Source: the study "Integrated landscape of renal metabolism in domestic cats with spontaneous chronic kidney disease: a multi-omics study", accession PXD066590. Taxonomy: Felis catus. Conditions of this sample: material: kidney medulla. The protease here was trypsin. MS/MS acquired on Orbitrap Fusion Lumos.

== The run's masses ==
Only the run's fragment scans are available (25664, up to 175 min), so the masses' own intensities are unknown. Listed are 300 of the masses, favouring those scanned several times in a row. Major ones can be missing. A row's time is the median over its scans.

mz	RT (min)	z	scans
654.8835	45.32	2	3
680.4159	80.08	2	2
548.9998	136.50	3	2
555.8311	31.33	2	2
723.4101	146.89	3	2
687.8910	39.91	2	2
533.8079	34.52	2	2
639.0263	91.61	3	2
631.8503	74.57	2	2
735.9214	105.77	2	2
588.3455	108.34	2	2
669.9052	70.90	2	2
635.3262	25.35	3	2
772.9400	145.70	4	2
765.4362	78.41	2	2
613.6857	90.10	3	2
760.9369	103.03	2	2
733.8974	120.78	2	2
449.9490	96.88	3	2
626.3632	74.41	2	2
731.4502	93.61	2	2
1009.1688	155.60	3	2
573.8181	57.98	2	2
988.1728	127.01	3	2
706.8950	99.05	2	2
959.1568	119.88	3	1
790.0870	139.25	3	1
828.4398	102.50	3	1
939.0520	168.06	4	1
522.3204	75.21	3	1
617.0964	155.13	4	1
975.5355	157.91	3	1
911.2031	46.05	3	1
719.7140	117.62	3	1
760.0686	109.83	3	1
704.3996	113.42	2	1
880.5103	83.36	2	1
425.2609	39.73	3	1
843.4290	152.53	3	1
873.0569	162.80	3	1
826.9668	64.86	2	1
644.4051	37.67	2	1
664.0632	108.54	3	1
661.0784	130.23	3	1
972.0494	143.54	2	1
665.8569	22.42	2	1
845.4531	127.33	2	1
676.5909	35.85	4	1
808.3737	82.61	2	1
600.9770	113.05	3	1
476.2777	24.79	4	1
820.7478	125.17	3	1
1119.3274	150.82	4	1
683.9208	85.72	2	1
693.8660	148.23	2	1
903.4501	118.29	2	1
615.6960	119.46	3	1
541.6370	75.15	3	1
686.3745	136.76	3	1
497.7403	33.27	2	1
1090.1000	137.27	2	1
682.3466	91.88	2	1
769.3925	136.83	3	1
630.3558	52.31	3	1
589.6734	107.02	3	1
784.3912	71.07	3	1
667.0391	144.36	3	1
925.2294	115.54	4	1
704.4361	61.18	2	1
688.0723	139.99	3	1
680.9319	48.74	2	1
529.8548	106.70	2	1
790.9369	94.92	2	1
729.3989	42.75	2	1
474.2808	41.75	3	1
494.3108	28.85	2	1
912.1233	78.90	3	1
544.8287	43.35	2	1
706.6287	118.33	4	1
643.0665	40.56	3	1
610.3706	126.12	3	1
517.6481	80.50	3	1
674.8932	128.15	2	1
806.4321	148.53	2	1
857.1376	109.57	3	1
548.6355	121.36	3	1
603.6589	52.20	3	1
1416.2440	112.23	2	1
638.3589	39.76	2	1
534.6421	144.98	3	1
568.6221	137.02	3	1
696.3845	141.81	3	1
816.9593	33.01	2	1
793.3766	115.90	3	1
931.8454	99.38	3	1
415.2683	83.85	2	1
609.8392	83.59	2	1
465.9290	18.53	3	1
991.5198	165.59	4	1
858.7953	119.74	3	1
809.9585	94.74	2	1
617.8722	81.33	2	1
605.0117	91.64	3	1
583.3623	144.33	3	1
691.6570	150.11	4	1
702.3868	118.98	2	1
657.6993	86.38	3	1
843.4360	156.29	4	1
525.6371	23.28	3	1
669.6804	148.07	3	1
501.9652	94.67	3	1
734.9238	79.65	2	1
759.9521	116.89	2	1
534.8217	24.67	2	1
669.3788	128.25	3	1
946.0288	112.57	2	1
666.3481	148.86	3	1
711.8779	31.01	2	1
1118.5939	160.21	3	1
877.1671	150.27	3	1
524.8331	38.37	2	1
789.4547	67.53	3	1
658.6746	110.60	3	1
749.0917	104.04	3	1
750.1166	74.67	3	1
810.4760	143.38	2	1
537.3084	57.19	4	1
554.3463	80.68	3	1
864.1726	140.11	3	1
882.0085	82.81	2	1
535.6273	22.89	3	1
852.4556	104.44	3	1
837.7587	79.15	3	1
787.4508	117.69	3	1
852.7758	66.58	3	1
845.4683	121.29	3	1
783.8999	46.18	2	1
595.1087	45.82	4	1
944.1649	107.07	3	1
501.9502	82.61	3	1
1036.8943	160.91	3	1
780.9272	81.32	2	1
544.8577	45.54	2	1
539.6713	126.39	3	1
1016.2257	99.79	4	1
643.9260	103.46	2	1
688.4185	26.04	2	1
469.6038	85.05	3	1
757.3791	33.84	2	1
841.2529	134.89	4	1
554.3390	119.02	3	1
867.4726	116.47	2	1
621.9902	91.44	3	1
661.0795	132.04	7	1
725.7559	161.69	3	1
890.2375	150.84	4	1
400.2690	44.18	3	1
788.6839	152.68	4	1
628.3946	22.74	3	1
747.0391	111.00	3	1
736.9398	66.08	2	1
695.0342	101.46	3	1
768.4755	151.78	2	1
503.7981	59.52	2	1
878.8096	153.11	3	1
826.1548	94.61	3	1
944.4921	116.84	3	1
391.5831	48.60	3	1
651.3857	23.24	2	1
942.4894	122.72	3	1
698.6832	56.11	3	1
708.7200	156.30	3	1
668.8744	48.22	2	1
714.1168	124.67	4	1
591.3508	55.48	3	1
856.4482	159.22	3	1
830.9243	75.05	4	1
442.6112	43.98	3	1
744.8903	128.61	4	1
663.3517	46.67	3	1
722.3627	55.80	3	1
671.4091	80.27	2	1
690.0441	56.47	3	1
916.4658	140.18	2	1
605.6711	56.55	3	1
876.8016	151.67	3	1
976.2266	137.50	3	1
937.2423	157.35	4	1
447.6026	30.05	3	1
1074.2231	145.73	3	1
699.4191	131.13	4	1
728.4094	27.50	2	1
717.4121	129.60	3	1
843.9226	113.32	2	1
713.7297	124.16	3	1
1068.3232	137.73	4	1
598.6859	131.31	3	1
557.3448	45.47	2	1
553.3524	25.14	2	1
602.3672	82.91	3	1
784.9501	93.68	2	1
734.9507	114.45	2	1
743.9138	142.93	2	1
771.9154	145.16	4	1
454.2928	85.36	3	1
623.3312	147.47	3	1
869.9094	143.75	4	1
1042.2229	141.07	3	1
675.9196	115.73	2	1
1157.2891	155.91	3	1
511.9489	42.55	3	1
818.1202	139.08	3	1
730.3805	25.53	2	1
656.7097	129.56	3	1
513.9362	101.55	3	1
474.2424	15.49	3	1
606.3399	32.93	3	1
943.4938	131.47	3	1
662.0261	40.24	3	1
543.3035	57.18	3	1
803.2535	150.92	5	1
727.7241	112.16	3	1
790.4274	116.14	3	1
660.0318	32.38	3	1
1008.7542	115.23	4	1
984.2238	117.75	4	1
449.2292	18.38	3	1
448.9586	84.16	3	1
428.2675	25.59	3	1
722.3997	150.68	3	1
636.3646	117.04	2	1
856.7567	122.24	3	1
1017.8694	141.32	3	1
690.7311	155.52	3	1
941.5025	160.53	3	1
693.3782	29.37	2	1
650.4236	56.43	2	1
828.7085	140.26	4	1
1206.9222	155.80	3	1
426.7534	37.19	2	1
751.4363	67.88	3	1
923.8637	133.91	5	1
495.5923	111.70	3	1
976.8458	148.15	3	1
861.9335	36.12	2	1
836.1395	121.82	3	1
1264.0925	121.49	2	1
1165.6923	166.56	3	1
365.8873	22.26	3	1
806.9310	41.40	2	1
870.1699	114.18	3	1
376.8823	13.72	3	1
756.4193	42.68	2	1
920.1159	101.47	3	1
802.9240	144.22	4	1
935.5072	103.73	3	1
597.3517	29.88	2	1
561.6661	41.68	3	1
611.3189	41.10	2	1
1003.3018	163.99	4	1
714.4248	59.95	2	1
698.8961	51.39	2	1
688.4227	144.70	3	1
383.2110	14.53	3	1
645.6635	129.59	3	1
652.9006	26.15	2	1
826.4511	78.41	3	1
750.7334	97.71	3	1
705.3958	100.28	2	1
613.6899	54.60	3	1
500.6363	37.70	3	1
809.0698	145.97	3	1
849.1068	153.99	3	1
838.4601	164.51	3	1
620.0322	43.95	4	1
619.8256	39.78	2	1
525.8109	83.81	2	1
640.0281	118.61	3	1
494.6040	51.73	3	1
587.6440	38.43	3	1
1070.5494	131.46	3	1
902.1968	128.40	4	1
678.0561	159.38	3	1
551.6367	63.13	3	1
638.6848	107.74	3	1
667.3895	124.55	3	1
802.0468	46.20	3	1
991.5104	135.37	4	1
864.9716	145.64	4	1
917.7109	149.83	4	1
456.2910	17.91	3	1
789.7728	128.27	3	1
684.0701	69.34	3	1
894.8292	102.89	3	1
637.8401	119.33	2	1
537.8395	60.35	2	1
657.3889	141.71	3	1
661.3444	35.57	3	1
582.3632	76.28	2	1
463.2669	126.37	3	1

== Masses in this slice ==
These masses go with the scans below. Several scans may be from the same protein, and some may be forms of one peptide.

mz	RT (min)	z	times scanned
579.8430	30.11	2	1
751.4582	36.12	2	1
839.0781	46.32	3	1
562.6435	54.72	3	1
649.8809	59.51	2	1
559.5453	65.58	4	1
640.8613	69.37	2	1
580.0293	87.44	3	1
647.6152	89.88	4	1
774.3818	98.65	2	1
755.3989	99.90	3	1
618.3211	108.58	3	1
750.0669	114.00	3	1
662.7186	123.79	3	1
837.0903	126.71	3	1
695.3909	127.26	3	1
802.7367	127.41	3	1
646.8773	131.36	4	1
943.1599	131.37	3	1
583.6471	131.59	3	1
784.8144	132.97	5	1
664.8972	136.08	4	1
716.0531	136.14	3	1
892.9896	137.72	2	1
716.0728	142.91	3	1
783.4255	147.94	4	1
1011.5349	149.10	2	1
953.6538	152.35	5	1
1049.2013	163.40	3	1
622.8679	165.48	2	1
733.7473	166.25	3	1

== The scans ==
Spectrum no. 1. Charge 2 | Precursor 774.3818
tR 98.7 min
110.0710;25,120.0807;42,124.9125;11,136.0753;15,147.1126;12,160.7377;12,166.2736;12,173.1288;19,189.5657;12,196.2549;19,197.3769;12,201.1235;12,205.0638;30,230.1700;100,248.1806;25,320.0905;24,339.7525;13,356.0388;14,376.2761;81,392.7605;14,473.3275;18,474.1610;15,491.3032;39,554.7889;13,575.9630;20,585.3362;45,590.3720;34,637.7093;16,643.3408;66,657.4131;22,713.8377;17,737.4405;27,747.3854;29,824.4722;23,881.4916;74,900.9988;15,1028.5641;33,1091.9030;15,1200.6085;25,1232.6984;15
Annotated peaks: no assignments
Best match: unidentified

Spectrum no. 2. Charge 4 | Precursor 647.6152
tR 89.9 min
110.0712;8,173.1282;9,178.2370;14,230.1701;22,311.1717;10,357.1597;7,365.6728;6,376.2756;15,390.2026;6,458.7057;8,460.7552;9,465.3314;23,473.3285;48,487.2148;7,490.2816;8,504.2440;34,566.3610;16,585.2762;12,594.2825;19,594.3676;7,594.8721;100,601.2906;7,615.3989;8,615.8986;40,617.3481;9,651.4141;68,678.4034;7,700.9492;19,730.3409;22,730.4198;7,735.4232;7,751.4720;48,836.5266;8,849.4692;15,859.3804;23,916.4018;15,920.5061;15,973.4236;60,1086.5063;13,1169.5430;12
Annotated peaks: 376.28: y1 +K[TMT6plex], 473.33: y2 +P, 465.33: y4++ +K[TMT6plex]V, 566.36: y6++ +SD, 594.87: y7++ +G, 651.41: y8++ +L, 700.95: y9++ +V, 751.47: y10++ +T, 836.53: y12++ +GI, 390.20: b1 +[TMT6plex]-C[Carbamidomethyl], 504.24: b2 +N, 601.29: b3 +P, 730.34: b4 +E, 859.38: b5 +E, 916.40: b6 +G, 973.42: b7 +G, 1086.51: b8 +I, 487.21: b2-NH3, 1169.54: b9-H2O, 617.35: int GSDK[TMT6plex], 230.17: whole tag
Best match: [TMT6plex]-C[Carbamidomethyl]NPEEGGITVLGSDK[TMT6plex]VPK[TMT6plex] [99%]

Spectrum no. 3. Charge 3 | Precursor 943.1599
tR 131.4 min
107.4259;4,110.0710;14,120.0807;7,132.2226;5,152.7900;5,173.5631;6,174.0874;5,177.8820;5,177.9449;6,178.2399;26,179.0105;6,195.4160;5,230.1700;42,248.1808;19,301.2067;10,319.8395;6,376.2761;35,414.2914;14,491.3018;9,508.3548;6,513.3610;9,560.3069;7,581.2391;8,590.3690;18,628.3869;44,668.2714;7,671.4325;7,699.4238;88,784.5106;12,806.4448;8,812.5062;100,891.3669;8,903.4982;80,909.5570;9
Annotated peaks: 376.28: y1 +K[TMT6plex], 491.30: y2 +D, 590.37: y3 +V, 806.44: y5 +TD, 903.50: y6 +P, 301.21: b1 +[TMT6plex]-A, 414.29: b2 +I, 513.36: b3 +V, 628.39: b4 +D, 699.42: b5 +A, 812.51: b6 +L, 909.56: b7 +P, 671.43: a5, 784.51: a6, 581.24: int PPPC[Carbamidomethyl]E, 668.27: int PPPC[Carbamidomethyl]ES, 230.17: whole tag
Best match: [TMT6plex]-AIVDALPPPC[Carbamidomethyl]ESAC[Carbamidomethyl]TIPTDVDK[TMT6plex] [99%]

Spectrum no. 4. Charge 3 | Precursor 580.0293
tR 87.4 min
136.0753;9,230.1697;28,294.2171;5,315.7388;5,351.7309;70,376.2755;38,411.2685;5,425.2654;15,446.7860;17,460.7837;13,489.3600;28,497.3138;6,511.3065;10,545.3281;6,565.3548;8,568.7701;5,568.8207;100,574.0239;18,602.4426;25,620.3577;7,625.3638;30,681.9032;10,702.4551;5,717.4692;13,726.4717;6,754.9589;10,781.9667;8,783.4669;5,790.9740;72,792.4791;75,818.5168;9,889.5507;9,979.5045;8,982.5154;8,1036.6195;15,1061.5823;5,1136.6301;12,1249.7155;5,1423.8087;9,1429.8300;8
Annotated peaks: 376.28: y1 +K[TMT6plex], 489.36: y2 +I, 602.44: y3 +I, 717.47: y4 +D, 818.52: y5 +T, 889.55: y6 +A, 1036.62: y7 +F, 294.22: b1++ +[TMT6plex]-K[TMT6plex], 702.46: b2 +D, 351.73: b2++, 425.27: b3++ +F, 460.78: b4++ +A, 511.31: b5++ +T, 1136.63: b6 +D, 568.82: b6++, 1249.72: b7 +I, 625.36: b7++, 681.90: b8++ +I, 574.02: prec-H2O+++, 230.17: whole tag
Best match: [TMT6plex]-K[TMT6plex]DFATDIIK[TMT6plex] [99%]

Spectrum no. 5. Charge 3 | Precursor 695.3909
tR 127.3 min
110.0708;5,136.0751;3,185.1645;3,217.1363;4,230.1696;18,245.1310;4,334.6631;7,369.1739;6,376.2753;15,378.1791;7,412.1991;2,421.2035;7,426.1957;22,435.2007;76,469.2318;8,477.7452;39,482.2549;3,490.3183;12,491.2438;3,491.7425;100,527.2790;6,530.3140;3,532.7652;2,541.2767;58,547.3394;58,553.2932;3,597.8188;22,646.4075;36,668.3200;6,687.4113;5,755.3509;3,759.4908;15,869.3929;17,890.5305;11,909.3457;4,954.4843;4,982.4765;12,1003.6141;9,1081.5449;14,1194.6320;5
Annotated peaks: 376.28: y1 +K[TMT6plex], 490.32: y2 +N, 547.34: y3 +G, 646.41: y4 +V, 759.49: y5 +L, 890.53: y6 +M, 1003.61: y7 +I, 482.25: b2 +[TMT6plex]-DH, 553.29: b3 +A, 668.32: b4 +D, 334.66: b4++, 755.35: b5 +S, 378.18: b5++, 869.39: b6 +N, 435.20: b6++, 982.48: b7 +I, 491.74: b7++, 1081.54: b8 +V, 541.28: b8++, 1194.63: b9 +I, 597.82: b9++, 530.31: y3-NH3, 369.17: b5-H2O++, 426.20: b6-H2O++, 532.77: b8-NH3++, 954.48: a7, 217.14: int IM-CO, 245.13: int IM, 110.07: imm. H, 230.17: whole tag
Best match: [TMT6plex]-DHADSNIVIMLVGNK[TMT6plex] [99%]

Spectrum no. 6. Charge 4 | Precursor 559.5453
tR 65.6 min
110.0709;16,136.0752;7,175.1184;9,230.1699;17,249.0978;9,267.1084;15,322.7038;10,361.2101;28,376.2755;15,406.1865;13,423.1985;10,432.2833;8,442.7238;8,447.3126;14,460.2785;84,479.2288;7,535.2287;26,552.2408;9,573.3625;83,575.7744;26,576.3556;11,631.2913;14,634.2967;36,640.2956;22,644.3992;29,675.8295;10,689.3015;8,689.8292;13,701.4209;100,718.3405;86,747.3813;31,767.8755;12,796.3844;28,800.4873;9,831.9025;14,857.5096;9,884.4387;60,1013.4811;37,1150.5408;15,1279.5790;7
Annotated peaks: 175.12: y1 +R, 406.19: y3 +C[Carbamidomethyl]A, 535.23: y4 +E, 634.30: y5 +V, 747.38: y6 +L, 884.44: y7 +H, 442.72: y7++, 1013.48: y8 +E, 1150.54: y9 +H, 575.77: y9++, 1279.58: y10 +E, 640.30: y10++, 689.83: y11++ +V, 718.34: y12++ +G, 479.23: y12+++, 767.88: y13++ +V, 796.38: y14++ +G, 831.90: y15++ +A, 361.21: b1 +[TMT6plex]-M, 460.28: b2 +V, 573.36: b3 +L, 644.40: b4 +A, 701.42: b5 +G, 800.49: b6 +V, 857.51: b7 +G, 631.29: y10-H2O++, 432.28: a2, 249.10: int EH-H2O, 267.11: int EH, 423.20: int GVEH, 110.07: imm. H, 230.17: whole tag
Best match: [TMT6plex]-MVLAGVGVEHEHLVEC[Carbamidomethyl]AR [99%]

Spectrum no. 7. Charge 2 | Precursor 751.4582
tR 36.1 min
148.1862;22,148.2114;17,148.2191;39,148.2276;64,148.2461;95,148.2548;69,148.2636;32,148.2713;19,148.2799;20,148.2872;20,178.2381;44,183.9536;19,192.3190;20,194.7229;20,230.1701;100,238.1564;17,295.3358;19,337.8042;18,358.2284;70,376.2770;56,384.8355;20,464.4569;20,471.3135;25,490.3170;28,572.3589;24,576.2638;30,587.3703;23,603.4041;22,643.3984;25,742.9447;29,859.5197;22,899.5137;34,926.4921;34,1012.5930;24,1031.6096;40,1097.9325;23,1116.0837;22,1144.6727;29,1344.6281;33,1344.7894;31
Annotated peaks: 376.28: y1 +K[TMT6plex], 490.32: y2 +N, 603.40: y3 +I, 859.52: y5 +QQ, 1031.61: y7 +TA, 1144.67: y8 +I, 358.23: b1 +[TMT6plex]-Q, 471.31: b2 +I, 572.36: b3 +T, 643.40: b4 +A, 899.51: b6 +QQ, 1012.59: b7 +I, 742.94: prec-NH3++, 230.17: whole tag
Best match: [TMT6plex]-QITAQQINK[TMT6plex] [99%]

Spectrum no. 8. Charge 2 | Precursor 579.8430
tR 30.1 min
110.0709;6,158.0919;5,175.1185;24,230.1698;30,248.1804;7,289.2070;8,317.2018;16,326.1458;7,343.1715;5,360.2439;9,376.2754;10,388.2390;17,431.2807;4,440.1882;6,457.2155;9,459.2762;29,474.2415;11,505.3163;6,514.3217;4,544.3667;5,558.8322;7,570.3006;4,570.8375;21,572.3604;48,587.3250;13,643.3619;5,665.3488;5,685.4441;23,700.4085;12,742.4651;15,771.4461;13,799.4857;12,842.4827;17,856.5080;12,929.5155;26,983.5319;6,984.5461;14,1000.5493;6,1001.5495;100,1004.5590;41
Annotated peaks: 175.12: y1 +R, 474.24: y5, 587.33: y6 +L, 700.41: y7 +L, 771.45: y8 +A, 842.48: y9 +A, 317.20: b1 +[TMT6plex]-S, 388.24: b2 +A, 459.28: b3 +A, 572.36: b4 +L, 685.44: b5 +L, 742.47: b6 +G, 799.49: b7 +G, 856.51: b8 +G, 158.09: y1-NH3, 343.17: y3-NH3, 457.22: y5-NH3, 570.30: y6-NH3, 289.21: a1, 360.24: a2, 431.28: a3, 544.37: a4, 570.84: prec-H2O++, 230.17: whole tag
Best match: [TMT6plex]-SAALLGGGQR [99%]

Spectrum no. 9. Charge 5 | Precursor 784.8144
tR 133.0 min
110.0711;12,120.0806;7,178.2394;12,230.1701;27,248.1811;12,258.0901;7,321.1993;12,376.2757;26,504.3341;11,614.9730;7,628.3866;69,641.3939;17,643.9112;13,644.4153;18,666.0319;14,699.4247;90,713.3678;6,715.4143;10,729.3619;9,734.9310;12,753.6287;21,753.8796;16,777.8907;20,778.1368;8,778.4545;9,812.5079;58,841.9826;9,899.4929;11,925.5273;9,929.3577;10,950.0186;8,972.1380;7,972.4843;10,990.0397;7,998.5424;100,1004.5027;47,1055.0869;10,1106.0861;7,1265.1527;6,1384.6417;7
Compared with scan 3, the neutral mass is about 1092.58 Da heavier. Shared peaks include that scan's b4, b5, b6 and y1.
Annotated peaks: 376.28: y1 +K[TMT6plex], 504.33: y2 +Q, 641.39: y3 +H, 321.20: y3++, 778.45: y4 +H, 925.53: y5 +F, 734.93: y7++ +K[TMT6plex]W, 841.98: y9++ +VD, 899.49: y10++ +D, 950.02: y11++ +T, 998.54: y12++ +P, 666.03: y12+++, 1055.09: y13++ +I, 1004.50: y21+++, 628.39: b4, 699.42: b5 +A, 812.51: b6 +L, 990.04: y12-NH3++, 258.09: int PC[Carbamidomethyl], 110.07: imm. H, 120.08: imm. F, 230.17: whole tag
Best match: [TMT6plex]-AIVDALPPPC[Carbamidomethyl]ESAC[Carbamidomethyl]TIPTDVDK[TMT6plex]WFHHQK[TMT6plex] [99%]

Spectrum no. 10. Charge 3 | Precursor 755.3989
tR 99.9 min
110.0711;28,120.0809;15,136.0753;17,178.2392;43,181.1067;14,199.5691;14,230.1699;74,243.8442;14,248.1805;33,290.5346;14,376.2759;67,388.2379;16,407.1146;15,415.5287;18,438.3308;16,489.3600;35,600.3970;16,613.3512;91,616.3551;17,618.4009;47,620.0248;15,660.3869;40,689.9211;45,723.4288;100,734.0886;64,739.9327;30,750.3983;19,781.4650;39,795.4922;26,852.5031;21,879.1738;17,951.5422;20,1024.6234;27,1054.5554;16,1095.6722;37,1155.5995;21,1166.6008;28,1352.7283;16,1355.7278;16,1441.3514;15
Annotated peaks: 376.28: y1 +K[TMT6plex], 489.36: y2 +I, 618.40: y3 +E, 781.47: y4 +Y, 852.50: y5 +A, 1166.60: y8 +GPC[Carbamidomethyl], 388.24: b2 +[TMT6plex]-TG, 613.35: b4 +PQ, 951.54: b7 +PLQ, 1155.60: b9 +M[Oxidation]G, 600.40: y3-H2O, 136.08: imm. Y, 230.17: whole tag
Best match: [TMT6plex]-TGPQPLQM[Oxidation]GPC[Carbamidomethyl]AYEIK[TMT6plex] [99%]

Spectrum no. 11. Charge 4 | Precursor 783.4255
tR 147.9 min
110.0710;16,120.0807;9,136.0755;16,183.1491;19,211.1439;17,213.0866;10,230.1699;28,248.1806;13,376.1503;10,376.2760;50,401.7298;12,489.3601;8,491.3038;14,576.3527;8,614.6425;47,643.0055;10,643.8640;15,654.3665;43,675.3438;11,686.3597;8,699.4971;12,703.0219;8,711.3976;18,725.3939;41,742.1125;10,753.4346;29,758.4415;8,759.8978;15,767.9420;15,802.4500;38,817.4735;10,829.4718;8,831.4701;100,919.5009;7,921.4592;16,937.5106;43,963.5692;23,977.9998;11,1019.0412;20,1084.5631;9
Annotated peaks: 376.28: y1 +K[TMT6plex], 491.30: y2 +D, 654.37: y3 +Y, 753.43: y4 +V, 963.57: y6 +PL, 643.86: b7++, 725.39: b8++ +Y, 831.47: b10++ +IV, 937.51: b12++ +PD, 1019.04: b13++ +Y, 1084.56: b14++ +M, 183.15: int PL-CO, 211.14: int PL, 213.09: int PD, 376.15: int PDY, 136.08: imm. Y, 230.17: whole tag
Best match: [TMT6plex]-MDLEK[TMT6plex]PNYIVPDYMPLVYDK[TMT6plex] [99%]

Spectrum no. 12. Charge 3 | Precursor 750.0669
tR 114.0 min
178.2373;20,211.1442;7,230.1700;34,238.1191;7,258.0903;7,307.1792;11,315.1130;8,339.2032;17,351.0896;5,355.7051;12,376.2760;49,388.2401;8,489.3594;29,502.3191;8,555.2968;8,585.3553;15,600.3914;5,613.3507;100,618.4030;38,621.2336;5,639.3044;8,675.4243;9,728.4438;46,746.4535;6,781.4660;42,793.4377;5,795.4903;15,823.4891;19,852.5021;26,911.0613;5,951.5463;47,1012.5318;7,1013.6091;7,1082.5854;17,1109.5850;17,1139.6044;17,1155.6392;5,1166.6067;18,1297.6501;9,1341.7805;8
Against scan 10, the neutral mass is about 16.00 Da lighter. The peaks in common include scan 10's b4, b7, y1, y2, y3, y4, y5 and y8. Moved by the same mass: scan 10's b9 to 1139.60.
Annotated peaks: 376.28: y1 +K[TMT6plex], 489.36: y2 +I, 618.40: y3 +E, 781.47: y4 +Y, 852.50: y5 +A, 1012.53: y6 +C[Carbamidomethyl], 1109.59: y7 +P, 555.30: y7++, 1166.61: y8 +G, 1297.65: y9 +M, 388.24: b2 +[TMT6plex]-TG, 613.35: b4 +PQ, 823.49: b6 +PL, 951.55: b7 +Q, 1082.59: b8 +M, 1139.60: b9 +G, 600.39: y3-H2O, 585.36: a4, 795.49: a6, 211.14: int PL, 258.09: int PC[Carbamidomethyl], 315.11: int GPC[Carbamidomethyl], 339.20: int QPL, 621.23: int PC[Carbamidomethyl]AYE, 230.17: whole tag
Best match: [TMT6plex]-TGPQPLQMGPC[Carbamidomethyl]AYEIK[TMT6plex] [99%]

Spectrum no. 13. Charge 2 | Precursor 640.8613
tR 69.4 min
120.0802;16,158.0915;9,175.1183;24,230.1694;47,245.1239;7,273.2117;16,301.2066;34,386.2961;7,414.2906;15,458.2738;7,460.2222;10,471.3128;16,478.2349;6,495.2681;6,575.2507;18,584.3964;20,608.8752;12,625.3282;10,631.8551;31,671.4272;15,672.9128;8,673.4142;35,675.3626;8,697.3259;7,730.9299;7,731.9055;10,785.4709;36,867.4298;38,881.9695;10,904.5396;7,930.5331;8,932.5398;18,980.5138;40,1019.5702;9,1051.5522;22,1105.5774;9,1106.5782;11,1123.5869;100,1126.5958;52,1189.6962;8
Annotated peaks: 175.12: y1 +R, 697.33: y6, 867.43: y8 +GL, 980.51: y9 +L, 301.21: b1 +[TMT6plex]-A, 414.29: b2 +L, 471.31: b3 +G, 584.40: b4 +L, 671.43: b5 +S, 785.47: b6 +N, 932.54: b7 +F, 1019.57: b8 +S, 158.09: y1-NH3, 245.12: y2-NH3, 478.23: y4-H2O, 273.21: a1, 386.30: a2, 904.54: a7, 631.86: prec-H2O++, 120.08: imm. F, 230.17: whole tag
Best match: [TMT6plex]-ALGLSNFSSR [99%]

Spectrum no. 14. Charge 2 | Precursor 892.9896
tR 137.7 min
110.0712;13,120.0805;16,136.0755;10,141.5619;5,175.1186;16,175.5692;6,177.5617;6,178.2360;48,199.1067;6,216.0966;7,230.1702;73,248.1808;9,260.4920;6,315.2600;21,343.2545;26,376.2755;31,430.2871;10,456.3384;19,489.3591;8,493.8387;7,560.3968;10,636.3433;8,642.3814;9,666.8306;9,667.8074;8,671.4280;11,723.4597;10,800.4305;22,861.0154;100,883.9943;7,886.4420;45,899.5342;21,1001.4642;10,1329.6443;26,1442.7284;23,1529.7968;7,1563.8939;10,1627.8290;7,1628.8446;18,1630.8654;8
Annotated peaks: 175.12: y1 +R, 636.34: y5, 886.44: y7 +YS, 1001.46: y8 +D, 1329.64: y11 +SQL, 1442.73: y12 +I, 343.25: b1 +[TMT6plex]-I, 456.34: b2 +I, 671.43: b4 +SQ, 899.53: b6 +LD, 315.26: a1, 120.08: imm. F, 136.08: imm. Y, 230.17: whole tag
Best match: [TMT6plex]-IISQLDYSNFSIR [99%]

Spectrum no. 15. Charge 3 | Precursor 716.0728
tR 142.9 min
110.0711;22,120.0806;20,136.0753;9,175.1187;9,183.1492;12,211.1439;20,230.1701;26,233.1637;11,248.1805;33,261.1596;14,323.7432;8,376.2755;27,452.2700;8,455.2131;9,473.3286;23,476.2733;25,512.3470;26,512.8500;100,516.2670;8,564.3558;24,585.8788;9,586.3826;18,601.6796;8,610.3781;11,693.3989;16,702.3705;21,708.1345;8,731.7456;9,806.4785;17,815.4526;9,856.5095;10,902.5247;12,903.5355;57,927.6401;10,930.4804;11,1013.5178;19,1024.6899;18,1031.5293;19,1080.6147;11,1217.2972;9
Annotated peaks: 376.28: y1 +K[TMT6plex], 564.36: y3 +ST, 693.40: y4 +E, 806.48: y5 +L, 903.54: y6 +P, 452.27: y6++, 476.27: b2 +[TMT6plex]-M[Oxidation]V, 702.37: b4 +PE, 815.45: b5 +L, 930.48: b6 +D, 1031.53: b7 +T, 1013.52: b7-H2O, 1080.61: b8-CH4SO, 455.21: int PELD, 230.17: whole tag
Best match: [TMT6plex]-M[Oxidation]VPELDTIVPLESTK[TMT6plex] [99%]

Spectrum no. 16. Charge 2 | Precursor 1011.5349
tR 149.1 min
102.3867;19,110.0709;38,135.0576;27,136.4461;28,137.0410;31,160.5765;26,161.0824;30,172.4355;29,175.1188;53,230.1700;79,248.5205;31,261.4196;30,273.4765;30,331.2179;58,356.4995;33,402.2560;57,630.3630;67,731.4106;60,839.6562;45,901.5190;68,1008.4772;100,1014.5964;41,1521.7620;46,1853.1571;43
Annotated peaks: 175.12: y1 +R, 1008.48: y9, 1521.76: y14, 331.22: b1 +[TMT6plex]-T, 402.26: b2 +A, 630.36: b4 +VE, 731.41: b5 +T, 901.52: b7 +LG, 1014.60: b8 +I, 230.17: whole tag
Best match: [TMT6plex]-TAVETLGIPC[Carbamidomethyl]FLGGMAR [99%]

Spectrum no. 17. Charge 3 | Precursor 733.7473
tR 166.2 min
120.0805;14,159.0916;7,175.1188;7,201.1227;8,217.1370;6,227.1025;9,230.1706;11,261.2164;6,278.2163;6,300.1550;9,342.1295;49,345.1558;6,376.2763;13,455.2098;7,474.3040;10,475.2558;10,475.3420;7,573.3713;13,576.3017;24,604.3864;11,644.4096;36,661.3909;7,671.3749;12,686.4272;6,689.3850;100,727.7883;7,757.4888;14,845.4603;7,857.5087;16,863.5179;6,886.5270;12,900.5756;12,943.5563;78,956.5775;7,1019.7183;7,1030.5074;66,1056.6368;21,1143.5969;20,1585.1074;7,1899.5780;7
Annotated peaks: 175.12: y1 +R, 474.30: y4 +SIV, 573.37: y5 +V, 644.41: y6 +A, 757.49: y7 +I, 886.53: y8 +E, 943.56: y9 +G, 1056.64: y10 +L, 475.26: b2 +[TMT6plex]-NM, 576.30: b3 +T, 689.39: b4 +I, 1030.51: b7 +PED, 1143.60: b8 +I, 671.37: b4-H2O, 661.39: a4, 201.12: int SI, 227.10: int PE, 300.16: int LGE, 342.13: int PED, 455.21: int IPED, 230.17: whole tag
Best match: [TMT6plex]-NMTIPEDILGEIAVSIVR [99%]

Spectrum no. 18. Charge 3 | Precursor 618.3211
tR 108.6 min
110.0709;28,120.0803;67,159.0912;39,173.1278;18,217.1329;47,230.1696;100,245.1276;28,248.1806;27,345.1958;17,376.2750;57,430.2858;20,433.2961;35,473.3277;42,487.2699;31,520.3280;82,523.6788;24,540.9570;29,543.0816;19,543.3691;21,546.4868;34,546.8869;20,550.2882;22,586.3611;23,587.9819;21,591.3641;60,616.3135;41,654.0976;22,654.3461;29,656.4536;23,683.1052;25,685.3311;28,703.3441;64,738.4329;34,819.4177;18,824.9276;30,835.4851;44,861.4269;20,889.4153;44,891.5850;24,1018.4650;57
Annotated peaks: 376.28: y1 +K[TMT6plex], 433.30: y2 +G, 520.33: y3 +S, 591.36: y4 +A, 738.43: y5 +F, 835.49: y6 +P, 487.27: b3 +[TMT6plex]-AAD, 616.31: b4 +E, 703.34: b5 +S, 889.42: b6 +W, 1018.47: b7 +E, 685.33: b5-H2O, 861.43: a6, 217.13: int PF-CO, 245.13: int PF, 120.08: imm. F, 159.09: imm. W, 230.17: whole tag
Best match: [TMT6plex]-AADESWEPFASGK[TMT6plex] [99%]

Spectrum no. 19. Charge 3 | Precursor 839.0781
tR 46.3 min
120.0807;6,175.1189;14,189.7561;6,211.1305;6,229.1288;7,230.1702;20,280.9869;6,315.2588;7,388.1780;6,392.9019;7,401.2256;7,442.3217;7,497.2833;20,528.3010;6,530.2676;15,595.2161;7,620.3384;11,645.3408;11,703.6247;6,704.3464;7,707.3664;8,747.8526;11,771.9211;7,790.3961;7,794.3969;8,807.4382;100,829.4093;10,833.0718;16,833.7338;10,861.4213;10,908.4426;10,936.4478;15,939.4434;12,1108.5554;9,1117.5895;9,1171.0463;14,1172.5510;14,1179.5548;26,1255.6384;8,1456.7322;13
Annotated peaks: 175.12: y1 +R, 620.34: y6, 707.37: y7 +S, 794.40: y8 +S, 908.44: y9 +N, 1108.56: y11 +SL, 1255.64: y12 +F, 645.34: b5, 401.23: b6++ +R, 530.27: b8++ +EE, 704.35: b11++ +NSF, 747.85: b12++ +S, 861.42: b14++ +LN, 1171.05: b21++, 229.13: y2-NH3, 939.44: b16-H2O++, 833.07: prec-H2O+++, 120.08: imm. F, 230.17: whole tag
Best match: [TMT6plex]-GVSGDREENSFSLNSSISSSAR [99%]

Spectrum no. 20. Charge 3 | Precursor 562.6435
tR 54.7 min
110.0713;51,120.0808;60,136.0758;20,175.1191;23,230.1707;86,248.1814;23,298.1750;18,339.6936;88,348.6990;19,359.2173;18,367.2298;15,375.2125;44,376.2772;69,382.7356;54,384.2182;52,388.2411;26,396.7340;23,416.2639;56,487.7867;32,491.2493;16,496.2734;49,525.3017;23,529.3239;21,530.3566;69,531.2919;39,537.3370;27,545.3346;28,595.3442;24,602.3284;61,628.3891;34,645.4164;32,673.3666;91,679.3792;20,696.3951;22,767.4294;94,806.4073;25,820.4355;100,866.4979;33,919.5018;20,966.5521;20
Annotated peaks: 175.12: y1 +R, 416.26: y4 +AVA, 531.29: y5 +D, 602.33: y6 +A, 673.37: y7 +A, 820.44: y8 +F, 919.50: y9 +V, 367.23: b1 +[TMT6plex]-H, 496.27: b2 +E, 595.34: b3 +V, 298.18: b3++, 696.40: b4 +T, 348.70: b4++, 767.43: b5 +A, 384.22: b5++, 866.50: b6 +V, 339.69: b4-H2O++, 375.21: b5-H2O++, 110.07: imm. H, 120.08: imm. F, 230.17: whole tag
Best match: [TMT6plex]-HEVTAVFAADAVAR [99%]

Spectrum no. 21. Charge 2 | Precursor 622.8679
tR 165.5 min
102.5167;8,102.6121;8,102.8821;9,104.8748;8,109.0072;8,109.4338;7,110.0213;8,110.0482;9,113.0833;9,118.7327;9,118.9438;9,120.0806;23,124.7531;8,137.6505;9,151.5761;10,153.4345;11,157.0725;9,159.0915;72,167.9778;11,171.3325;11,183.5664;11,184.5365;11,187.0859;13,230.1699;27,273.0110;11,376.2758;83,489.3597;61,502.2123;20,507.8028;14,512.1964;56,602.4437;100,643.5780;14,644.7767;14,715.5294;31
Annotated peaks: no assignments
Best match: unassigned

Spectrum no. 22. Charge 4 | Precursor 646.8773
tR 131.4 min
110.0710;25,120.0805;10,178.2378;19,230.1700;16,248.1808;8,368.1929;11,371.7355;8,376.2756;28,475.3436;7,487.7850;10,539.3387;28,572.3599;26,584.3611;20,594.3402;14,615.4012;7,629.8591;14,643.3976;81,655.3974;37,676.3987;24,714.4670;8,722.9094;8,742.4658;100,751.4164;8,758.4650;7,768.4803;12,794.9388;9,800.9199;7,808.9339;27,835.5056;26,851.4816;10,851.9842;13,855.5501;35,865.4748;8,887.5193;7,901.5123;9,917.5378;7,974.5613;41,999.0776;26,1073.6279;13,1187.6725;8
Annotated peaks: 376.28: y1 +K[TMT6plex], 539.34: y2 +Y, 676.40: y3 +H, 917.54: y6 +GAL, 974.56: y7 +G, 487.79: y7++, 1073.63: y8 +V, 1187.67: y9 +N, 594.34: y9++, 629.86: y10++ +A, 722.91: y12++ +SV, 751.42: y13++ +G, 808.93: y14++ +N[Deamidated], 865.47: y15++ +I, 572.36: b4, 643.40: b5 +A, 742.47: b6 +V, 855.55: b7 +I, 615.40: a5, 714.47: a6, 110.07: imm. H, 230.17: whole tag
Best match: [TMT6plex]-GITAAVIIN[Deamidated]GSVANVGGALHYK[TMT6plex] [90%]

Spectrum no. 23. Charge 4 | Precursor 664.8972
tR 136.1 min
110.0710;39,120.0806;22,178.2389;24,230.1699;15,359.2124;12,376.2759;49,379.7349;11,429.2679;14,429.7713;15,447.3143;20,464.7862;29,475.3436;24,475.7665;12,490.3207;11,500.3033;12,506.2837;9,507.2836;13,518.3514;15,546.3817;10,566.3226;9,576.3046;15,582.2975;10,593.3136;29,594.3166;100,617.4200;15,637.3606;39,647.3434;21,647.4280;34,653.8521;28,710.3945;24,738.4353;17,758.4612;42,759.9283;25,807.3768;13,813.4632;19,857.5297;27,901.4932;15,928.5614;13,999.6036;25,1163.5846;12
Annotated peaks: 376.28: y1 +K[TMT6plex], 475.34: y2 +V, 546.38: y3 +A, 647.43: y4 +T, 758.46: b6, 857.53: b7 +V, 928.56: b8 +A, 999.60: b9 +A, 230.17: whole tag
Best match: [TMT6plex]-LTGTVGVAAVTAGPGLTNTVTAVK[TMT6plex] [90%]

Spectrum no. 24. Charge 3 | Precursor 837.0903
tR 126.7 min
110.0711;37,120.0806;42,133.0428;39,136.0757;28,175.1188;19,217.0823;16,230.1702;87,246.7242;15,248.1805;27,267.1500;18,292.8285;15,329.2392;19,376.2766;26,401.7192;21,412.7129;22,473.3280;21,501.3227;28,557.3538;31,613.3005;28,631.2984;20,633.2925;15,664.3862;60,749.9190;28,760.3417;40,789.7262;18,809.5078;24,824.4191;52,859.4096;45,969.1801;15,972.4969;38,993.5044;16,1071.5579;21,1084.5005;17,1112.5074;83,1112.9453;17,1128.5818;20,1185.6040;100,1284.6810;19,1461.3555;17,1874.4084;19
Annotated peaks: 175.12: y1 +R, 631.30: y5, 760.34: y6 +E, 859.41: y7 +V, 972.50: y8 +L, 1071.56: y9 +V, 1128.58: y10 +G, 1185.60: y11 +G, 1284.68: y12 +V, 501.32: b3 +[TMT6plex]-TLG, 664.39: b4 +Y, 824.42: b5 +C[Carbamidomethyl], 1112.51: b7 +C[Carbamidomethyl]Q, 473.33: a3, 133.04: imm. C(cam), 136.08: imm. Y, 230.17: whole tag
Best match: [TMT6plex]-TLGYC[Carbamidomethyl]C[Carbamidomethyl]QLVGGVLVEQC[Carbamidomethyl]PAR [99%]

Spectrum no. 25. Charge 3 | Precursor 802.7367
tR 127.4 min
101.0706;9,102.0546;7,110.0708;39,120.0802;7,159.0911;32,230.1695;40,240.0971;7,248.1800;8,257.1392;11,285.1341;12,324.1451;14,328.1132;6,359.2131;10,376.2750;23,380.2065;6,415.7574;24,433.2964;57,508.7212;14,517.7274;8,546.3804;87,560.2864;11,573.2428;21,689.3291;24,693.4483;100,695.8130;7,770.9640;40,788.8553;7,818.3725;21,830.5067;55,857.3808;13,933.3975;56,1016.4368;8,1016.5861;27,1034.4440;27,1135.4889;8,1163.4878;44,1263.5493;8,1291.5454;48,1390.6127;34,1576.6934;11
Annotated peaks: 376.28: y1 +K[TMT6plex], 433.30: y2 +G, 546.38: y3 +L, 693.45: y4 +F, 830.51: y5 +H, 415.76: y5++, 1016.59: y6 +W, 359.21: b1 +[TMT6plex]-E, 560.29: b3 +SN, 689.33: b4 +E, 818.37: b5 +E, 933.40: b6 +D, 1034.44: b7 +T, 1163.49: b8 +E, 1291.55: b9 +Q, 1390.61: b10 +V, 1576.69: b11 +W, 857.38: b12++ +H, 1016.44: b7-H2O, 1135.49: a8, 1263.55: a9, 257.14: int HF-CO, 285.13: int HF, 324.15: int WH, 101.07: imm. Q, 102.05: imm. E, 110.07: imm. H, 120.08: imm. F, 159.09: imm. W, 230.17: whole tag
Best match: [TMT6plex]-ESNEEDTEQVWHFLGK[TMT6plex] [99%]

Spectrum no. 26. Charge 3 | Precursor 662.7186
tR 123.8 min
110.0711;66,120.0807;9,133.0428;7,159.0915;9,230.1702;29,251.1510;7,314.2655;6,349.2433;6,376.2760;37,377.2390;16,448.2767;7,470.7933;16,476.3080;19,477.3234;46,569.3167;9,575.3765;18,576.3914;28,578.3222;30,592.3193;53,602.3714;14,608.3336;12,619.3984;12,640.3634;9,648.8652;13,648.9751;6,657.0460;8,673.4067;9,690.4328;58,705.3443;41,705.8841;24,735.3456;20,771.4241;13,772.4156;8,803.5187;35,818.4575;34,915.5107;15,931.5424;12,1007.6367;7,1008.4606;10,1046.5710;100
Annotated peaks: 376.28: y1 +K[TMT6plex], 477.32: y2 +T, 576.39: y3 +V, 690.43: y4 +N, 803.52: y5 +L, 470.79: y6++ +H, 377.24: b1 +[TMT6plex]-F, 476.31: b2 +V, 575.38: b3 +V, 818.46: b5 +DQ, 931.54: b6 +L, 1046.57: b7 +D, 592.32: b8++ +H, 648.87: b9++ +L, 705.88: b10++ +N, 673.41: y4-NH3, 640.36: y9-NH3++, 349.24: a1, 657.05: prec-NH3+++, 251.15: int HL, 110.07: imm. H, 120.08: imm. F, 230.17: whole tag
Best match: [TMT6plex]-FVVDQLDHLNVTK[TMT6plex] [99%]

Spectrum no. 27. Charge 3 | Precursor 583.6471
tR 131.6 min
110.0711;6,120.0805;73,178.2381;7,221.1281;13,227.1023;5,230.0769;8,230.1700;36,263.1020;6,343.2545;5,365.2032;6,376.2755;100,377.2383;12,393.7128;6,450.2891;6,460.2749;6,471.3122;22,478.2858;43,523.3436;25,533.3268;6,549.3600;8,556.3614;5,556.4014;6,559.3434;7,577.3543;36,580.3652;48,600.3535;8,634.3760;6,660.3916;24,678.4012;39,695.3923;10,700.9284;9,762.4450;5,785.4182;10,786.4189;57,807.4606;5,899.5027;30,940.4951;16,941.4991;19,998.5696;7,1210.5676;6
Annotated peaks: 376.28: y1 +K[TMT6plex], 523.34: y2 +F, 580.37: y3 +G, 695.39: y4 +D, 377.24: b1 +[TMT6plex]-F, 478.29: b2 +T, 577.35: b3 +V, 678.40: b4 +T, 940.50: b6 +FD, 460.27: b2-H2O, 559.34: b3-H2O, 660.39: b4-H2O, 807.46: b5-H2O, 450.29: a2, 549.36: a3, 230.08: int DN, 263.10: int FD, 120.08: imm. F, 230.17: whole tag
Best match: [TMT6plex]-FTVTFDNDGFK[TMT6plex] [99%]

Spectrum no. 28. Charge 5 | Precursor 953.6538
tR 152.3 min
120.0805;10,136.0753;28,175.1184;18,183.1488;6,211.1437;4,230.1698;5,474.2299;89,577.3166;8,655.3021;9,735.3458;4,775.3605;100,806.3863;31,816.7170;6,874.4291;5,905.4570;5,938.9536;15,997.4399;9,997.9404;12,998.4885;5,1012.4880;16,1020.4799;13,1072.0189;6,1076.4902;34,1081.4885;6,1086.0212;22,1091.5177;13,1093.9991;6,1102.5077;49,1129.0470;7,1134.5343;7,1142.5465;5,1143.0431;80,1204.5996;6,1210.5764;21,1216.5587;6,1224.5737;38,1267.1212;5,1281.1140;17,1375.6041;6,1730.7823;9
Annotated peaks: 175.12: y1 +R, 474.23: y4 +PSD, 775.36: y13++, 997.44: y17++, 1102.51: y19++ +PL, 735.35: y19+++, 577.32: b3 +[TMT6plex]-AFQ[Deamidated], 806.39: b5 +ND, 905.46: b6 +V, 1020.48: b7 +D, 1091.52: b8 +A, 1204.60: b9 +L, 874.43: b13++, 938.95: b14++ +E, 1012.49: b15++ +F, 1086.02: b16++ +F, 1143.04: b17++ +N, 1224.57: b18++ +Y, 1281.11: b19++ +L, 1094.00: y19-NH3++, 1134.53: b17-NH3++, 183.15: int LP-CO, 211.14: int LP, 655.30: int PLSNQD, 120.08: imm. F, 136.08: imm. Y, 230.17: whole tag, 997.94: y17++ 13C
Best match: [TMT6plex]-AFQ[Deamidated]NDVDALC[Carbamidomethyl]NLREFFNYLPLSNQDPAPIREC[Carbamidomethyl]HDPSDR [75%]; [TMT6plex]-AFQN[Deamidated]DVDALC[Carbamidomethyl]NLREFFNYLPLSNQDPAPIREC[Carbamidomethyl]HDPSDR [15%]
The fragments leave the site open.

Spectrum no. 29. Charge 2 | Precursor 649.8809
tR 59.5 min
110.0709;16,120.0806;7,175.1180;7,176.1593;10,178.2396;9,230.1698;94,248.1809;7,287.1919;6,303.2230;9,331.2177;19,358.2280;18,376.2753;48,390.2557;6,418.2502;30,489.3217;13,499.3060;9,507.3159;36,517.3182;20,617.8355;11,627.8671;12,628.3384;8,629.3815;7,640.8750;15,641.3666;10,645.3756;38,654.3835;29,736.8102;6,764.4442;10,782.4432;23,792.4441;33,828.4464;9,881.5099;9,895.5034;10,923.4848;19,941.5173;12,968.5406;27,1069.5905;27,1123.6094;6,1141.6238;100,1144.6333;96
Annotated peaks: 376.28: y1 +K[TMT6plex], 507.32: y2 +M, 828.45: y5 +SAY, 358.23: b1 +[TMT6plex]-Q, 629.38: b4 +LSA, 792.44: b5 +Y, 923.48: b6 +M, 764.44: a5, 640.88: prec-H2O++, 641.37: prec-NH3++, 230.17: whole tag
Best match: [TMT6plex]-QLSAYMK[TMT6plex] [98%]

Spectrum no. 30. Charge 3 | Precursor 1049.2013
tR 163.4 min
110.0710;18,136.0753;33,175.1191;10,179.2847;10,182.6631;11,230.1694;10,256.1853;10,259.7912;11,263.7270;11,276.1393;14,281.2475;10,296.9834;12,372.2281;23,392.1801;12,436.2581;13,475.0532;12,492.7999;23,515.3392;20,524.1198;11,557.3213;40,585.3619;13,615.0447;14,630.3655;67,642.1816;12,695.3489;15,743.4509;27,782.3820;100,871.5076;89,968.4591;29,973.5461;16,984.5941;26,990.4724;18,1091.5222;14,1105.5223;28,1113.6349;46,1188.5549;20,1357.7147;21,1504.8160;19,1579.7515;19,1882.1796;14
Annotated peaks: 175.12: y1 +R, 782.38: y6, 968.46: y7 +W, 1105.52: y8 +H, 515.34: b3 +[TMT6plex]-TLA, 630.37: b4 +D, 743.45: b5 +L, 871.51: b6 +Q, 984.59: b7 +L, 1113.63: b8 +E, 1504.82: b11 +YLD, 1188.55: y9-CH4SO, 392.18: int YLD, 110.07: imm. H, 136.08: imm. Y, 230.17: whole tag
Best match: [TMT6plex]-TLADLQLEYLDLYLM[Oxidation]HWPYAFER [99%]

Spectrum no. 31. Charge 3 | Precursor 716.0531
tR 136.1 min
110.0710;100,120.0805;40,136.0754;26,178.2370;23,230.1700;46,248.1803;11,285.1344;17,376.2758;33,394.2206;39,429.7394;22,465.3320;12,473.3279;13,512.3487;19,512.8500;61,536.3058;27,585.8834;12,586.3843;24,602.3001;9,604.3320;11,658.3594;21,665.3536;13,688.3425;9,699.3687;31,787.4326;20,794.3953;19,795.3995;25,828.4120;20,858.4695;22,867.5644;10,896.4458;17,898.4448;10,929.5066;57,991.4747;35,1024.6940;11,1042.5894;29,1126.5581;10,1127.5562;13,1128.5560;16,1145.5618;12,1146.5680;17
Annotated peaks: 376.28: y1 +K[TMT6plex], 536.31: y2 +C[Carbamidomethyl], 699.37: y3 +Y, 828.41: y4 +E, 991.47: y5 +Y, 787.43: b5, 858.47: b6 +A, 929.51: b7 +A, 1042.59: b8 +L, 136.08: imm. Y, 230.17: whole tag
Best match: [TMT6plex]-LC[Carbamidomethyl]VQGAALIYEYC[Carbamidomethyl]K[TMT6plex] [99%]

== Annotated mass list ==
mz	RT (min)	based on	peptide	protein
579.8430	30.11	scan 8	[TMT6plex]-SAALLGGGQR	PCCB
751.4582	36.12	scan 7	[TMT6plex]-QITAQQINK[TMT6plex]	UPF1
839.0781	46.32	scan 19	[TMT6plex]-GVSGDREENSFSLNSSISSSAR	MAP2
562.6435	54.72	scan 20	[TMT6plex]-HEVTAVFAADAVAR	ILVBL
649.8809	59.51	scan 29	[TMT6plex]-QLSAYMK[TMT6plex]	DYNC1H1
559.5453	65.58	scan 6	[TMT6plex]-MVLAGVGVEHEHLVEC[Carbamidomethyl]AR	PMPCA
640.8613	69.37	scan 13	[TMT6plex]-ALGLSNFSSR	AKR1A1
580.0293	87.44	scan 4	[TMT6plex]-K[TMT6plex]DFATDIIK[TMT6plex]	PPA1
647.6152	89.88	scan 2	[TMT6plex]-C[Carbamidomethyl]NPEEGGITVLGSDK[TMT6plex]VPK[TMT6plex]	KMO
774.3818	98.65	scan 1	not assigned	-
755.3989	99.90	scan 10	[TMT6plex]-TGPQPLQM[Oxidation]GPC[Carbamidomethyl]AYEIK[TMT6plex]	CHCHD10
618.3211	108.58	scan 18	[TMT6plex]-AADESWEPFASGK[TMT6plex]	TTR
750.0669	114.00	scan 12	[TMT6plex]-TGPQPLQMGPC[Carbamidomethyl]AYEIK[TMT6plex]	CHCHD10
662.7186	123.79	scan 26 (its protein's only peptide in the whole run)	[TMT6plex]-FVVDQLDHLNVTK[TMT6plex]	Mitochondrial ribosomal protein L57 (A0ABI7Z1Q2) (rests on one peptide)
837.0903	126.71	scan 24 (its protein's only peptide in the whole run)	[TMT6plex]-TLGYC[Carbamidomethyl]C[Carbamidomethyl]QLVGGVLVEQC[Carbamidomethyl]PAR	PEX11G (rests on one peptide)
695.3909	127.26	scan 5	[TMT6plex]-DHADSNIVIMLVGNK[TMT6plex]	RAB11B, member RAS oncogene family (A0ABI7ZMD3)
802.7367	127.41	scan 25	[TMT6plex]-ESNEEDTEQVWHFLGK[TMT6plex]	PPA2
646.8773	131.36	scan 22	[TMT6plex]-GITAAVIIN[Deamidated]GSVANVGGALHYK[TMT6plex]	Acyl-CoA thioesterase 2 (A0ABI8A1C5)
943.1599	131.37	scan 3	[TMT6plex]-AIVDALPPPC[Carbamidomethyl]ESAC[Carbamidomethyl]TIPTDVDK[TMT6plex]	PPA1
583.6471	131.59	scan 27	[TMT6plex]-FTVTFDNDGFK[TMT6plex]	LGALS2
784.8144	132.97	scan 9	[TMT6plex]-AIVDALPPPC[Carbamidomethyl]ESAC[Carbamidomethyl]TIPTDVDK[TMT6plex]WFHHQK[TMT6plex]	PPA1
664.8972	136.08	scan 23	[TMT6plex]-LTGTVGVAAVTAGPGLTNTVTAVK[TMT6plex]	ILVBL
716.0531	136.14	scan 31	[TMT6plex]-LC[Carbamidomethyl]VQGAALIYEYC[Carbamidomethyl]K[TMT6plex]	L2HGDH
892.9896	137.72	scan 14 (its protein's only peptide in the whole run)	[TMT6plex]-IISQLDYSNFSIR	ACYP2 (rests on one peptide)
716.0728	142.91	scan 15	[TMT6plex]-M[Oxidation]VPELDTIVPLESTK[TMT6plex]	PCCB
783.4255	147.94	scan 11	[TMT6plex]-MDLEK[TMT6plex]PNYIVPDYMPLVYDK[TMT6plex]	DYNC1H1
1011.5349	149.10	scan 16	[TMT6plex]-TAVETLGIPC[Carbamidomethyl]FLGGMAR	ILVBL
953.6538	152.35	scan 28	[TMT6plex]-AFQ[Deamidated]NDVDALC[Carbamidomethyl]NLREFFNYLPLSNQDPAPIREC[Carbamidomethyl]HDPSDR (site uncertain)	PCCB
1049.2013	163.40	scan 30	[TMT6plex]-TLADLQLEYLDLYLM[Oxidation]HWPYAFER	AKR1A1
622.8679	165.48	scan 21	not assigned	-
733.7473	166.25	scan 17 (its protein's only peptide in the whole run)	[TMT6plex]-NMTIPEDILGEIAVSIVR	MAP2K3 (rests on one peptide)

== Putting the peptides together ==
- Scans 3, 4 and 9: 3 peptides of inorganic diphosphatase (PPA1, A0ABI7YW96). These scans cover residues 213-221 and 261-288 of its 289 residues.
- Scans 8, 15 and 28: 3 peptides of Propionyl-CoA carboxylase beta chain, mitochondrial (PCCB, A0ABI7ZI80). These scans cover residues 44-53 and 260-312 of its 539 residues.
- Scans 11 and 29: 2 peptides of AAA+ ATPase domain-containing protein (DYNC1H1, A0ABI7XU61). These scans cover residues 657-663 and 3113-3132 of its 4447 residues.
- Scans 13 and 30: 2 peptides of Aldo-keto reductase family 1 member A1 (AKR1A1, A0ABI8A0B5). These scans cover residues 98-120 and 158-167 of its 325 residues.
- Scans 16, 20 and 23: 3 peptides of 2-hydroxyacyl-CoA lyase 2 (ILVBL, A0ABI7ZVR3). These scans cover residues 114-151 and 323-339 of its 692 residues.